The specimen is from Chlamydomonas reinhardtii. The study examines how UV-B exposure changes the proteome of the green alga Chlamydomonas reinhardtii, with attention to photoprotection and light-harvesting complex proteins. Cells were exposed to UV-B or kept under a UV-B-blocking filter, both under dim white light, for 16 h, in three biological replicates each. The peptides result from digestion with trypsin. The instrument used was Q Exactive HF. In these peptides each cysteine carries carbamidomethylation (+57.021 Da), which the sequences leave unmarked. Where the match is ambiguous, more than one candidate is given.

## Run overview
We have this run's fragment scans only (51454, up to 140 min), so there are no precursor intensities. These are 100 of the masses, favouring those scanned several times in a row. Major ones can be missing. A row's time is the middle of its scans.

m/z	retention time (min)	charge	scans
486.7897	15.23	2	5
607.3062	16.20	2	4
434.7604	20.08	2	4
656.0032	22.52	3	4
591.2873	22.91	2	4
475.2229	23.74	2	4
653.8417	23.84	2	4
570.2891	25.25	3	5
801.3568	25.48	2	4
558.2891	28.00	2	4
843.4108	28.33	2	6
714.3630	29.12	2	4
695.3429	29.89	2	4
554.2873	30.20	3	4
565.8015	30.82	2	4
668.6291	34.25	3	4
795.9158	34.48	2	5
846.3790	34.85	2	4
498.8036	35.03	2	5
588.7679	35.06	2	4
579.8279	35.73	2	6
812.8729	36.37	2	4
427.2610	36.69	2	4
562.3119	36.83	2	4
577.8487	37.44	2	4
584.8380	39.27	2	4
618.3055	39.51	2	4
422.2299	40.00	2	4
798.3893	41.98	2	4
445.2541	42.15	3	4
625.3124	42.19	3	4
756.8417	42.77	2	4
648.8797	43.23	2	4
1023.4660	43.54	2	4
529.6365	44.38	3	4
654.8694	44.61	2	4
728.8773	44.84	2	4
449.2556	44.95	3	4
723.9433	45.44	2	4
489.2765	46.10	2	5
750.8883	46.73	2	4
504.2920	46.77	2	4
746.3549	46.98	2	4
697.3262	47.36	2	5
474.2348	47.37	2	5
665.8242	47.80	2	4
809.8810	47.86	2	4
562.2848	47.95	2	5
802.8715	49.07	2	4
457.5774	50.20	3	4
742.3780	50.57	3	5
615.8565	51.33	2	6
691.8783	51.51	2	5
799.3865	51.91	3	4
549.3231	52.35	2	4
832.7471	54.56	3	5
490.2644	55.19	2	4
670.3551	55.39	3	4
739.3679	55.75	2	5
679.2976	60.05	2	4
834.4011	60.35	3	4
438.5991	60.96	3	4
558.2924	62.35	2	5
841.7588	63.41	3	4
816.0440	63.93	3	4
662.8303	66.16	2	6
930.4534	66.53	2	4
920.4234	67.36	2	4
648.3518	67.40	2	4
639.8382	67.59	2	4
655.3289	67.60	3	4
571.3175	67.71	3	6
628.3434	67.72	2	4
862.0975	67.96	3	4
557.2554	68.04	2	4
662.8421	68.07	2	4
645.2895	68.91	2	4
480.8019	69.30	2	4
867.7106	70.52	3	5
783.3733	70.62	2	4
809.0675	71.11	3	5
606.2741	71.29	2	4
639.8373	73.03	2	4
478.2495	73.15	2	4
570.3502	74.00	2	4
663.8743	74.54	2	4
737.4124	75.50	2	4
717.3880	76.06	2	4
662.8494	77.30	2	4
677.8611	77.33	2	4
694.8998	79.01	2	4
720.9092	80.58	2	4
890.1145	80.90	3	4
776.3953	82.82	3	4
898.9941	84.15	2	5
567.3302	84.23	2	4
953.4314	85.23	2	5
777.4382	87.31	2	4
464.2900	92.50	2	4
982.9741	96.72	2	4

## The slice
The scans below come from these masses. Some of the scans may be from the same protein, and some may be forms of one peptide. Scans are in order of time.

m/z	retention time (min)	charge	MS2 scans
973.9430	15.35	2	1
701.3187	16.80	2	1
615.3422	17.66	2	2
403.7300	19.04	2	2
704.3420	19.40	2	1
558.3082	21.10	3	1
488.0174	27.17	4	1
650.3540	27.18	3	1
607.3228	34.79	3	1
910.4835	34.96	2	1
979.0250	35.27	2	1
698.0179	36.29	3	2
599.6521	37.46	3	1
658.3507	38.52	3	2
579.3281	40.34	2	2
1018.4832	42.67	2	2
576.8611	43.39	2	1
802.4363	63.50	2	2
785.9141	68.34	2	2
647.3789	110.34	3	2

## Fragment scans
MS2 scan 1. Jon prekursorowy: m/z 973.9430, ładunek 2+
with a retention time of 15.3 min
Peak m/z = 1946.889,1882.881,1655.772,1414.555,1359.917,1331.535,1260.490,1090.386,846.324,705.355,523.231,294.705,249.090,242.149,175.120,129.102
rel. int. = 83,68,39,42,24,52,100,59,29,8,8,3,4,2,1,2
Interpreted peaks: y_1 (175.120); y_4 (523.231); y_6 (846.324); y_8 (1090.386); y_10 (1260.490); y_11 (1331.535); prec (1946.889); internal LQ (242.149)
Leading candidate: KVLQM[+15.9949]AGIEDCYTCSR (0.90)
Protein: Small ribosomal subunit protein uS5 (CHLRE_01g039250v5, A0A2K3E794)

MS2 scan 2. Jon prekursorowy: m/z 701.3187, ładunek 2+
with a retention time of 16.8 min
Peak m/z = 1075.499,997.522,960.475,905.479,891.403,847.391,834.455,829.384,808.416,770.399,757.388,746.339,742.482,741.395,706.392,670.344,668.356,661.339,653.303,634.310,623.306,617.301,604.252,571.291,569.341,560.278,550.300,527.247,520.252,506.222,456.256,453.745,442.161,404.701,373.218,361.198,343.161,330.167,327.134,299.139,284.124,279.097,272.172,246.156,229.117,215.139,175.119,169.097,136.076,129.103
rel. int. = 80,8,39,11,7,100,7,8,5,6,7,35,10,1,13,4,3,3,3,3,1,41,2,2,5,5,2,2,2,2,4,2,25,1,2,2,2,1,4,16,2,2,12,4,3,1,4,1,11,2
Interpreted peaks: y_1 (175.119); y_2 (246.156); y_6 (560.278); y_7 (617.301); y_8 (746.339); y_9 (847.391); y_10 (960.475); y_11 (1075.499); b_2 (327.134); b_3 (442.161); y_9-H2O (829.384); a_2 (299.139); internal IT (215.139); internal DI (229.117); internal YD (279.097); internal DIT (330.167); imm(Y) (136.076)
Leading candidate: YYDITEGGGAEAR (0.99)
Protein: peptidylprolyl isomerase (CHLRE_17g733250v5, A8JC71)

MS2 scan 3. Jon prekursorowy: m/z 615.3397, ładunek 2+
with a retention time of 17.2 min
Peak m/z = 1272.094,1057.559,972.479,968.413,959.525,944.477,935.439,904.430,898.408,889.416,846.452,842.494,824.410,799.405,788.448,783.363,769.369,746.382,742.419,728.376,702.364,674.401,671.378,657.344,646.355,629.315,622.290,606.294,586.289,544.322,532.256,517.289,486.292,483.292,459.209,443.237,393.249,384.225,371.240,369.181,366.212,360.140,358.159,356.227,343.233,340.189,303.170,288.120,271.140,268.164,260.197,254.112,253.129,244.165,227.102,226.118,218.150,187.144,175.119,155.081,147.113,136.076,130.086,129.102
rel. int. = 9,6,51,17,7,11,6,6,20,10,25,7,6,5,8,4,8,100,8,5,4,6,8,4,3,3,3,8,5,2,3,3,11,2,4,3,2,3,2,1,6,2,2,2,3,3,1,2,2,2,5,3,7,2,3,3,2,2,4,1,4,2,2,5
Interpreted peaks: y_1 (147.113); y_2 (218.150); y_5 (517.289); y_8 (846.452); y_9 (959.525); y_10++ (544.322); b_2 (271.140); b_3 (384.225); b_4 (483.292); y_1-H2O (129.102); y_1-NH3 (130.086); y_6-NH3 (629.315); b_2-H2O (253.129); b_2-NH3 (254.112); b_3-H2O (366.212); b_7-H2O (824.410); a_3 (356.227)
Leading candidate: [+27.9949]-NKLVTEEVAAK (0.85); else anything else (0.15)
Protein: Uridine 5'-monophosphate synthase (CHLRE_01g048950v5, A0A2K3E7W9)

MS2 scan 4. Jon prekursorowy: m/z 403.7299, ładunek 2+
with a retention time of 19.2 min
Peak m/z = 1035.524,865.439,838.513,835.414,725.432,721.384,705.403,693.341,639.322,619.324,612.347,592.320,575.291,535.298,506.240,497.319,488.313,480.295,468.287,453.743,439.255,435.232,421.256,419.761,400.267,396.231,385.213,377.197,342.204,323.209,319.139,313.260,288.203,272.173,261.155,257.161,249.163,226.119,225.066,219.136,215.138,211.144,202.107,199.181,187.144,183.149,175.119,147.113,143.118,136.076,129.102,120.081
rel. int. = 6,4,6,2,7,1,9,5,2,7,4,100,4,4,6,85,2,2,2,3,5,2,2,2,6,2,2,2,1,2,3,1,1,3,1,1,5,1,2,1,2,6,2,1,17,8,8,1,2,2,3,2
Interpreted peaks: y_1 (175.119); y_3 (421.256); y_4 (535.298); y_5 (592.320); y_6 (705.403); b_2 (215.138); y_2-NH3 (257.161); y_5-NH3 (575.291); a_2 (187.144); internal GNF (319.139); imm(F) (120.081)
Leading candidate: TLGNFVR (0.99)
Protein: Small ribosomal subunit protein uS5 (CHLRE_01g039250v5, A0A2K3E794)

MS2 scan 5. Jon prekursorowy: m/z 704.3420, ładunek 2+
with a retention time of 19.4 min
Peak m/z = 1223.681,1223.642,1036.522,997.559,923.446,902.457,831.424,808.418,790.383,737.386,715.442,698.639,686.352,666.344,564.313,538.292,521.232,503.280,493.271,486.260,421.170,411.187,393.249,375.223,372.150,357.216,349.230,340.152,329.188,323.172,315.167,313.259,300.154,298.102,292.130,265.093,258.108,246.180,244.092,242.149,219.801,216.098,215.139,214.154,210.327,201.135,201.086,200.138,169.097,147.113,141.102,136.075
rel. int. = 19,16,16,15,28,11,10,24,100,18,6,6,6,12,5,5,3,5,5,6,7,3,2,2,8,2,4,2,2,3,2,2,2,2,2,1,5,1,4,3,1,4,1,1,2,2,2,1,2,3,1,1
Interpreted peaks: y_1 (147.113); y_2 (246.180); y_3 (375.223); y_4 (503.280); y_5 (666.344); y_6 (737.386); y_7 (808.418); y_8 (923.446); y_9 (1036.522); b_2 (244.092); b_3 (372.150); y_3-H2O (357.216); y_4-NH3 (486.260); a_2 (216.098); internal DAA (258.108); internal LDA (300.154); internal YQE (421.170); imm(Y) (136.075)
Leading candidate: NEQLDAAYQEVK (0.99)
Protein: YdbS-like PH domain-containing protein (CHLRE_08g358540v5, A0A2K3DG80)

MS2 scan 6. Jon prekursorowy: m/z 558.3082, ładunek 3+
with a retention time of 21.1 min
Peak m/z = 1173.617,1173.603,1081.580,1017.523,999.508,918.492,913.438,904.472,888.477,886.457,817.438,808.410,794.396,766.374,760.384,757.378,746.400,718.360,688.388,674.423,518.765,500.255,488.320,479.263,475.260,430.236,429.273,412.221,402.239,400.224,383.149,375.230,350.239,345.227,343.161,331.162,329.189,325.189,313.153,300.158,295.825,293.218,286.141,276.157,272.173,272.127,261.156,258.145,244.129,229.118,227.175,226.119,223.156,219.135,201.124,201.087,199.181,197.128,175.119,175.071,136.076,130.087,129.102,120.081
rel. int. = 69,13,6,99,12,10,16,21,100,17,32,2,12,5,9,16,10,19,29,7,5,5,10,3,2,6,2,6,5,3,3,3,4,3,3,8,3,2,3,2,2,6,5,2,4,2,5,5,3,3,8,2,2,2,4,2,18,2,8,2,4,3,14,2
Interpreted peaks: y_2 (261.156); y_4 (488.320); y_6 (688.388); y_7 (817.438); y_8 (888.477); y_9 (1017.523); y_11 (1173.617); b_2 (227.175); y_1-H2O (129.102); y_1-NH3 (130.087); y_2-NH3 (244.129); y_7-H2O++ (400.224); y_9-H2O (999.508); y_9-H2O++ (500.255); a_2 (199.181); internal SS (175.071); internal EA (201.087); internal LS (201.124); internal VE (229.118); internal EK (258.145); internal GVE (286.141); internal VEA (300.158); internal SSVG (331.162)
Leading candidate: ILSSVGVEAEAEKVNK (0.99)
Protein: Uncharacterized protein (CHLRE_02g143050v5, A8J0R4)

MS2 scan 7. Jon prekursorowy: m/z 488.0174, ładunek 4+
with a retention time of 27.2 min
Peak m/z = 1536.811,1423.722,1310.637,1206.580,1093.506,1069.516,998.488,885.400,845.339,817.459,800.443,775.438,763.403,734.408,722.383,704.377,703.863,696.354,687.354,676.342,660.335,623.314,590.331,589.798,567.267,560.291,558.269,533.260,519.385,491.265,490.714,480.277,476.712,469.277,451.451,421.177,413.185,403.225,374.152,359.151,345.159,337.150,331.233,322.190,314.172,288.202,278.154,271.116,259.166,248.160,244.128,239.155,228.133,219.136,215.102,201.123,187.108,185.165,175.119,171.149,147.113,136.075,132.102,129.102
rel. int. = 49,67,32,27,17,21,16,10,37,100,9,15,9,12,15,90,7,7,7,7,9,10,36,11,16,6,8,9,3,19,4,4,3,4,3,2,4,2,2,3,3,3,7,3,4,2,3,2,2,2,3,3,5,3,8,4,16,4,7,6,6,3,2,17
Interpreted peaks: y_1 (147.113); y_3 (331.233); y_12 (1310.637); y_13 (1423.722); y_14 (1536.811); b_2 (215.102); b_3 (314.172); y_1-H2O (129.102); y_2-NH3 (201.123); y_11-NH3++ (589.798); y_13-NH3++ (703.863); a_2 (187.108)
Leading candidate: DVVVLIDREQGGEAHLAK (0.90)
Protein: Uridine 5'-monophosphate synthase (CHLRE_01g048950v5, A0A2K3E7W9)
Probable second peptide in the scan: GVLNVCAIK, charge 2, m/z 487.28; its peaks: y_4 (491.265); y_5 (590.331); y_6 (704.377); y_7 (817.459)

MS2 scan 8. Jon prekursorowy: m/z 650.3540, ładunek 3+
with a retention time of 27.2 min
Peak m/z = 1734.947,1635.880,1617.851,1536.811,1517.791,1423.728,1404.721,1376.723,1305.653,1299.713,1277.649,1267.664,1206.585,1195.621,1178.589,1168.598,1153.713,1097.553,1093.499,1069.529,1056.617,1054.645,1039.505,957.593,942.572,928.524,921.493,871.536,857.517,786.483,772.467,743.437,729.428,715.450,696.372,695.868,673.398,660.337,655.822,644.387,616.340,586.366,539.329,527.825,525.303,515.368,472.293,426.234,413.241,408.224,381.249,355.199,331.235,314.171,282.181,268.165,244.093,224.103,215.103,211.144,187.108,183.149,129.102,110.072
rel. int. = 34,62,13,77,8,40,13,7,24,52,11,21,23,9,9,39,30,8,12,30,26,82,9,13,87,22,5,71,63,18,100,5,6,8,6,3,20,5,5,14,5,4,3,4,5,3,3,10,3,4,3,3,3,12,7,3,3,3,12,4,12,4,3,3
The same neutral mass as scan 7, at another charge and at about the same time. The peaks in common include that scan's b_2, b_3, y_3, y_13 and y_14.
Interpreted peaks: y_3 (331.235); y_5 (539.329); y_11 (1195.621); y_12++ (655.822); y_13 (1423.728); y_14 (1536.811); y_15 (1635.880); y_16 (1734.947); b_2 (215.103); b_3 (314.171); b_4 (413.241); y_1-H2O (129.102); y_11-NH3 (1178.589); a_2 (187.108); internal GGE (244.093); imm(H) (110.072)
Leading candidate: DVVVLIDREQGGEAHLAK (0.99)
Protein: Uridine 5'-monophosphate synthase (CHLRE_01g048950v5, A0A2K3E7W9)
Probable second peptide in the scan: GSPLAVGAEIVRK, charge 2, m/z 648.89; its peaks: b_4 (355.199); b_5 (426.234); y_4 (515.368); b_6 (525.303); y_6 (715.450); y_7 (772.467); y_8 (871.536); y_9 (942.572)

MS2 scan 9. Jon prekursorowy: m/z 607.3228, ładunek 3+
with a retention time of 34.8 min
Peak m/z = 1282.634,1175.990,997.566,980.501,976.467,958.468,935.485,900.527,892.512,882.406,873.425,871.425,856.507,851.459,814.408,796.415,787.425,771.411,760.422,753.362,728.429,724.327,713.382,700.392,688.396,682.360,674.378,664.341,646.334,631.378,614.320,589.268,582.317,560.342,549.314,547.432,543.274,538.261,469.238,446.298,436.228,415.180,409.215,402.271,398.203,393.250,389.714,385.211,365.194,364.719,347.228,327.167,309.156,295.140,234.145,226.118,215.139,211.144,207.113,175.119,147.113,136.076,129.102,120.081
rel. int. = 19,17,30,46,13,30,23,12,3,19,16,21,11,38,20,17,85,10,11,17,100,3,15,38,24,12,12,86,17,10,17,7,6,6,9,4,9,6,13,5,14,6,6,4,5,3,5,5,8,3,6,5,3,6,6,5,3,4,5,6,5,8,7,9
Interpreted peaks: y_1 (147.113); y_2 (234.145); y_3 (347.228); y_4 (446.298); y_5 (560.342); y_6 (674.378); y_8 (935.485); b_5 (543.274); b_6 (614.320); b_7 (713.382); y_1-H2O (129.102); y_4-NH3++ (215.139); y_7-NH3 (771.411); b_8-H2O (796.415); imm(F) (120.081)
Leading candidate: AKVDEAVTAFNNNVLSK (0.90)
Protein: Reticulon-like protein (CHLRE_06g308950v5, A0A2K3DRI8)

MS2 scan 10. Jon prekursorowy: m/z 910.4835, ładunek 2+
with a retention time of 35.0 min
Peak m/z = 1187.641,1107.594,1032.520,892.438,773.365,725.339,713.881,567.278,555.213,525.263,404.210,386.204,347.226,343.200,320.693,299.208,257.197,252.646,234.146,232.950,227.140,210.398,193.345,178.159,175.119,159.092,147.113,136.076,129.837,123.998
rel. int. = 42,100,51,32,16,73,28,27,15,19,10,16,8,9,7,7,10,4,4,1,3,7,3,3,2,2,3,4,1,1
The same neutral mass as scan 9, in a different charge state and at about the same time. Recurring here: that scan's y_1, y_2 and y_3.
Interpreted peaks: y_1 (147.113); y_2 (234.146); y_3 (347.226); y_10 (1107.594); b_3 (299.208); b_10 (1032.520); b_5-H2O (525.263); internal KVD (343.200)
Leading candidate: AKVDEAVTAFNNNVLSK (0.90)
Protein: Reticulon-like protein (CHLRE_06g308950v5, A0A2K3DRI8)

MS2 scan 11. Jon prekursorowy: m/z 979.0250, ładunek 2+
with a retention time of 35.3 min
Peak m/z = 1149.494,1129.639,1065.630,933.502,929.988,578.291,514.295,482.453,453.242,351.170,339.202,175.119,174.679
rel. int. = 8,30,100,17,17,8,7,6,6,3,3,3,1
Interpreted peaks: y_3 (351.170); y_5 (578.291); y_8 (933.502); y_10 (1129.639); y_5-CH4SO (514.295); b_5-H2O (453.242)
Leading candidate: VGLNSIEDPVVKQNLM[+15.9949]GK (0.60); else anything else (0.40)
Protein: Photosystem II protein PSBR, chloroplastic (PSBR, A0A2K3DMP5), if the peptide is right

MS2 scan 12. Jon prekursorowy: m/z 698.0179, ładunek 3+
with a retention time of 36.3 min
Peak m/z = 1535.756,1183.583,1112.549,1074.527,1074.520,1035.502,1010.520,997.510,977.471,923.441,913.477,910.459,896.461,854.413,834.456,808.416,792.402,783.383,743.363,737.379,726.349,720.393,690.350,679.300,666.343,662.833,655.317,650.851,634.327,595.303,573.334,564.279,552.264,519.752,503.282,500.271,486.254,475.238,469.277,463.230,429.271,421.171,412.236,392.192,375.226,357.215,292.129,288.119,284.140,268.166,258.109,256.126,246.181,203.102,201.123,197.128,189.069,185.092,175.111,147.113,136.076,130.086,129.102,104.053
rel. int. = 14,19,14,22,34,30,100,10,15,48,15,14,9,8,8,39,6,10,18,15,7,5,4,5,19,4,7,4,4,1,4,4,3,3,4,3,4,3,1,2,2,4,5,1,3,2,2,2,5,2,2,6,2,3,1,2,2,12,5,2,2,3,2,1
Relative to scan 5, the neutral mass is about 684.36 Da heavier. Recurring here: scan 5's y_1, y_2, y_3, y_4, y_5, y_6, y_7 and y_8.
Interpreted peaks: y_1 (147.113); y_2 (246.181); y_3 (375.226); y_4 (503.282); y_5 (666.343); y_6 (737.379); y_7 (808.416); y_8 (923.441); y_13 (1535.756); b_2 (203.102); y_1-H2O (129.102); y_1-NH3 (130.086); y_3-H2O (357.215); y_4-NH3 (486.254); b_2-H2O (185.092); b_3-H2O (256.126); b_9-H2O++ (519.752); internal DAA (258.109); internal PWK (412.236); internal YQE (421.171); internal PWKNE (655.317); imm(Y) (136.076)
Leading candidate: TTAPWKNEQLDAAYQEVK (0.99)
Protein: YdbS-like PH domain-containing protein (CHLRE_08g358540v5, A0A2K3DG80)

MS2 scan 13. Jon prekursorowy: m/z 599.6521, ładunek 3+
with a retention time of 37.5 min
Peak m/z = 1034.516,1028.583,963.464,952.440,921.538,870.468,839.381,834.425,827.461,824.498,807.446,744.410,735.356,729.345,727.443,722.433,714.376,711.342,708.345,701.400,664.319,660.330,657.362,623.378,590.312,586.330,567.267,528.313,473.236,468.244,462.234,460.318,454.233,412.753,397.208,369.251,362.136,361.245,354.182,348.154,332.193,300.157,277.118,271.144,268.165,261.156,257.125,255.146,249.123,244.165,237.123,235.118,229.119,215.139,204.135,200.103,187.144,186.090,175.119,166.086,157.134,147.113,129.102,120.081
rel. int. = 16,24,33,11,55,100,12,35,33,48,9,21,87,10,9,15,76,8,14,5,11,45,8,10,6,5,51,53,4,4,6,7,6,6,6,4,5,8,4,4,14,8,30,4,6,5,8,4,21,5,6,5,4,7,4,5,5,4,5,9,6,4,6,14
Interpreted peaks: y_1 (147.113); y_2 (204.135); y_3 (261.156); y_4 (332.193); y_6 (528.313); y_7 (657.362); y_8 (714.376); y_9 (827.461); y_17++ (870.468); b_3 (257.125); y_1-H2O (129.102); b_5-NH3 (454.233); b_7-NH3 (711.342); b_8-H2O (839.381); internal PVA (268.165); internal LGE (300.157); internal LGEP (397.208)
Leading candidate: GAQLTQEELLGEPVAGGK (0.99)
Protein: YdbS-like PH domain-containing protein (CHLRE_08g358540v5, A0A2K3DG80)

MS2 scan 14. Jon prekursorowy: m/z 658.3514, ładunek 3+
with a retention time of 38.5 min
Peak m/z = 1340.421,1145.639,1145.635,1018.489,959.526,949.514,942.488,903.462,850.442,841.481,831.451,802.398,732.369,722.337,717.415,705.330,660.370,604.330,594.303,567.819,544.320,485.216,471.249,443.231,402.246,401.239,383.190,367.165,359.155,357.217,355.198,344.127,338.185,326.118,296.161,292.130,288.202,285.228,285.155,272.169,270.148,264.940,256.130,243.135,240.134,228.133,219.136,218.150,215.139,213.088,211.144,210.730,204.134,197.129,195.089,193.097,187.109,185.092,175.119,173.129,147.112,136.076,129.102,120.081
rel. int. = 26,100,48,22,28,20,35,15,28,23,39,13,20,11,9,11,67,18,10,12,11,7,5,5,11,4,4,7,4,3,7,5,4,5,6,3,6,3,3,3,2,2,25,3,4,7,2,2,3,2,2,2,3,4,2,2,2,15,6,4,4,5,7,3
Interpreted peaks: y_1 (147.112); y_2 (204.134); y_3 (367.165); y_7 (850.442); y_8 (949.514); y_10 (1145.635); b_5 (471.249); y_2-NH3 (187.109); y_6-NH3 (705.330); a_2 (129.102); internal GLN (285.155)
Leading candidate: VGLNSIEDPVVKQNLM[+31.9898]GK (0.90)
Protein: Photosystem II protein PSBR, chloroplastic (PSBR, A0A2K3DMP5)

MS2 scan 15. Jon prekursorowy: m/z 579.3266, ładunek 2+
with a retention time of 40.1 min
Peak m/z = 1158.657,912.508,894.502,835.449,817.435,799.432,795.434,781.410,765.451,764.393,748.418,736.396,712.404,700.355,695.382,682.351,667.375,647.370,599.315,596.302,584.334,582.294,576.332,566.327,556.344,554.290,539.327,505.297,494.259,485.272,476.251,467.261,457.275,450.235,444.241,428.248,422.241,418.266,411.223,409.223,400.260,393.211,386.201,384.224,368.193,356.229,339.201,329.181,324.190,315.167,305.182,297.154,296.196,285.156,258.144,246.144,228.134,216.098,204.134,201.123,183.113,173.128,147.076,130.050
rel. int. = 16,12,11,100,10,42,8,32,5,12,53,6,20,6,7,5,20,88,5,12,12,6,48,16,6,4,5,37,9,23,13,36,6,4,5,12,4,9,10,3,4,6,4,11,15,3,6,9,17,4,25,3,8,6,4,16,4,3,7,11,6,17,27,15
Interpreted peaks: y_1 (147.076); y_2 (246.144); b_2 (201.123); b_3 (258.144); b_4 (329.181); b_5 (386.201); b_6 (485.272); b_7 (584.334); b_9 (799.432); b_10 (912.508); y_1-NH3 (130.050); y_2-H2O (228.134); b_2-H2O (183.113); b_5-H2O (368.193); b_6-H2O (467.261); b_7-H2O (566.327); b_8-H2O (667.375); b_10-H2O (894.502); a_2 (173.128); a_6 (457.275); a_7 (556.344); internal VGAG (285.156); internal VTN-H2O (297.154); internal VTN (315.167); internal VTNI (428.248)
Leading candidate: TVGAGVVTNIVQ (0.90)
Protein: Elongation factor Tu, chloroplastic (tufA, P17746)

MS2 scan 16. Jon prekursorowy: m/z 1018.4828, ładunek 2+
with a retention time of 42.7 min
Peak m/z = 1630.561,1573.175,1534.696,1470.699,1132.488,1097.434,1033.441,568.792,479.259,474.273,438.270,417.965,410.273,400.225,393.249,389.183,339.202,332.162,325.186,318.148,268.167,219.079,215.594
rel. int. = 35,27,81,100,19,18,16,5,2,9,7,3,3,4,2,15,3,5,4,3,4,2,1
Interpreted peaks: y_10 (1097.434); y_15 (1534.696); b_2 (219.079); b_3 (332.162); b_4 (389.183); y_10-CH4SO (1033.441); y_15-CH4SO (1470.699); b_3-CH4SO (268.167); b_4-CH4SO (325.186); b_5-CH4SO (438.270); internal AVM[+15.9949] (318.148); internal PVAA (339.202)
Leading candidate: M[+15.9949]ALGLPVAAVM[+15.9949]NCADNTGAK (0.90)
Protein: Uncharacterized protein (CHLRE_04g211800v5, A8J9W0)

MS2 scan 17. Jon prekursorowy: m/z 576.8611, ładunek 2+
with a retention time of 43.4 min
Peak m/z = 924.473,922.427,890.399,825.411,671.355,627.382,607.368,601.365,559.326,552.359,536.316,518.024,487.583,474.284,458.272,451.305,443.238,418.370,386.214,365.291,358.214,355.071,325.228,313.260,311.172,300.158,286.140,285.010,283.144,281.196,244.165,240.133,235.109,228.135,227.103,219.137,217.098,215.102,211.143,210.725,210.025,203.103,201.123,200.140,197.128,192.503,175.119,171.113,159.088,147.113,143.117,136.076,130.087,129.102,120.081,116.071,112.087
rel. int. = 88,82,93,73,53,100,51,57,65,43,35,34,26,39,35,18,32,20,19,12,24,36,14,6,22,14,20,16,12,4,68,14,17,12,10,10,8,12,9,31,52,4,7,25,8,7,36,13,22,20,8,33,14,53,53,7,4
Interpreted peaks: y_1 (147.113); y_2 (244.165); y_5 (601.365); b_3 (325.228); b_5 (552.359); y_1-H2O (129.102); y_1-NH3 (130.087); imm(F) (120.081)
Leading candidate: KPVNLPFLPK (0.90)
Protein: Reticulon-like protein (CHLRE_06g308950v5, A0A2K3DRI8)

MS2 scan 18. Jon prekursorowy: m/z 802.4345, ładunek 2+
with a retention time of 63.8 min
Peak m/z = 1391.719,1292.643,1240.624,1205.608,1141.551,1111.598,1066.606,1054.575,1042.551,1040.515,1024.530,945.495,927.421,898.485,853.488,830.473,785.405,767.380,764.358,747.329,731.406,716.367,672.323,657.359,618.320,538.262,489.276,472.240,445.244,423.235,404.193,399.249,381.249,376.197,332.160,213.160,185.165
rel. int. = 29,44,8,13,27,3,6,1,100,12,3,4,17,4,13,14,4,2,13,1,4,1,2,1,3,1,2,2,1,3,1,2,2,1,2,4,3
Interpreted peaks: y_4 (489.276); y_5 (618.320); y_6 (731.406); y_7 (830.473); y_8 (945.495); y_9 (1042.551); y_10 (1205.608); y_11 (1292.643); y_12 (1391.719); b_2 (213.160); y_9-H2O (1024.530); b_4-H2O (381.249); a_2 (185.165)
Leading candidate: VIVSYPDVLEQVSR (0.99)
Protein: Uridine 5'-monophosphate synthase (CHLRE_01g048950v5, A0A2K3E7W9)

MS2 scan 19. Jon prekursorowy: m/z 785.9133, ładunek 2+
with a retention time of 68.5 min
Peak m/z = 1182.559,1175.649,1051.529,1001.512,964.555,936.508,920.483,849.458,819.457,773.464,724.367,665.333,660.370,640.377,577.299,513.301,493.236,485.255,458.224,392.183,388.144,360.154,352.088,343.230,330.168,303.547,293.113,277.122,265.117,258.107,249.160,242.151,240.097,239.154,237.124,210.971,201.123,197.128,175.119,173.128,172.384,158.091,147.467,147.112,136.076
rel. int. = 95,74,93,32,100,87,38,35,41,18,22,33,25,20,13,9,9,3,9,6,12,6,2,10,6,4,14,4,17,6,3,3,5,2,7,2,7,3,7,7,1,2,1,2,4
Interpreted peaks: y_1 (147.112); y_3 (343.230); y_5 (577.299); y_6 (724.367); b_2 (201.123); b_3 (330.168); b_4 (458.224); y_5-CH4SO (513.301); y_6-CH4SO (660.370); a_2 (173.128); imm(Y) (136.076)
Leading candidate: SLEQIYLFSM[+15.9949]PVK (0.90)
Protein: Small ribosomal subunit protein uS5 (CHLRE_01g039250v5, A0A2K3E794)
Probable second peptide in the scan: SDNAMMAALAAAGYGR, charge 2, m/z 785.36; its peaks: y_1 (175.119); b_4 (388.144); y_7 (665.333); y_9 (849.458); y_11 (1051.529)

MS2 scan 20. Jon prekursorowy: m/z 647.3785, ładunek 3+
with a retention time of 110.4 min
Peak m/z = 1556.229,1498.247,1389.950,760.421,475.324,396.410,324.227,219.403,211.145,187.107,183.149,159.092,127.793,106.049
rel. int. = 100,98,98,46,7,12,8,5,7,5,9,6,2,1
Interpreted peaks: no assignments
Leading candidate: unknown

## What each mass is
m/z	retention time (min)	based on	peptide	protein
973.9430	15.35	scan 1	KVLQM[+15.9949]AGIEDCYTCSR	Small ribosomal subunit protein uS5 (A0A2K3E794)
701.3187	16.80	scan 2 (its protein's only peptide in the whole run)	YYDITEGGGAEAR	peptidylprolyl isomerase (A8JC71) (rests on one peptide)
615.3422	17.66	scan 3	[+27.9949]-NKLVTEEVAAK	Uridine 5'-monophosphate synthase (A0A2K3E7W9)
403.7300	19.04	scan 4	TLGNFVR	Small ribosomal subunit protein uS5 (A0A2K3E794)
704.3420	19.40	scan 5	NEQLDAAYQEVK	YdbS-like PH domain-containing protein (A0A2K3DG80)
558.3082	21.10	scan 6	ILSSVGVEAEAEKVNK	Uncharacterized protein (A8J0R4)
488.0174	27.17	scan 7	DVVVLIDREQGGEAHLAK	Uridine 5'-monophosphate synthase (A0A2K3E7W9)
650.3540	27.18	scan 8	DVVVLIDREQGGEAHLAK	Uridine 5'-monophosphate synthase (A0A2K3E7W9)
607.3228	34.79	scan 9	AKVDEAVTAFNNNVLSK	Reticulon-like protein (A0A2K3DRI8)
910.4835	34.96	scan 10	AKVDEAVTAFNNNVLSK	Reticulon-like protein (A0A2K3DRI8)
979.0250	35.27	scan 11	VGLNSIEDPVVKQNLM[+15.9949]GK (uncertain)	PSBR, if the peptide is right
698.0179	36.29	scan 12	TTAPWKNEQLDAAYQEVK	YdbS-like PH domain-containing protein (A0A2K3DG80)
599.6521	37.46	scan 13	GAQLTQEELLGEPVAGGK	YdbS-like PH domain-containing protein (A0A2K3DG80)
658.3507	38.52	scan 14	VGLNSIEDPVVKQNLM[+31.9898]GK	PSBR
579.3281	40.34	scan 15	TVGAGVVTNIVQ	tufA
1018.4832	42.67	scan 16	M[+15.9949]ALGLPVAAVM[+15.9949]NCADNTGAK	Uncharacterized protein (A8J9W0)
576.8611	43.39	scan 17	KPVNLPFLPK	Reticulon-like protein (A0A2K3DRI8)
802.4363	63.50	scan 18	VIVSYPDVLEQVSR	Uridine 5'-monophosphate synthase (A0A2K3E7W9)
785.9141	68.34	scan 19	SLEQIYLFSM[+15.9949]PVK	Small ribosomal subunit protein uS5 (A0A2K3E794)
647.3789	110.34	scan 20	unassigned	-

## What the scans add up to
- Scans 1, 4 and 19: 3 peptides of Small ribosomal subunit protein uS5 (CHLRE_01g039250v5, A0A2K3E794). These scans cover residues 75-87, 210-225 and 230-236 of its 286 residues.
- Scans 3, 7, 8 and 18: 3 peptides of Uridine 5'-monophosphate synthase (CHLRE_01g048950v5, A0A2K3E7W9). These scans cover residues 72-85, 176-193 and 214-224 of its 514 residues.
- Scans 5, 12 and 13: 3 peptides of YdbS-like PH domain-containing protein (CHLRE_08g358540v5, A0A2K3DG80). These scans cover residues 148-165 and 223-240 of its 247 residues.
- Scans 9, 10 and 17: 2 peptides of Reticulon-like protein (CHLRE_06g308950v5, A0A2K3DRI8). These scans cover residues 8-17 and 180-196 of its 209 residues.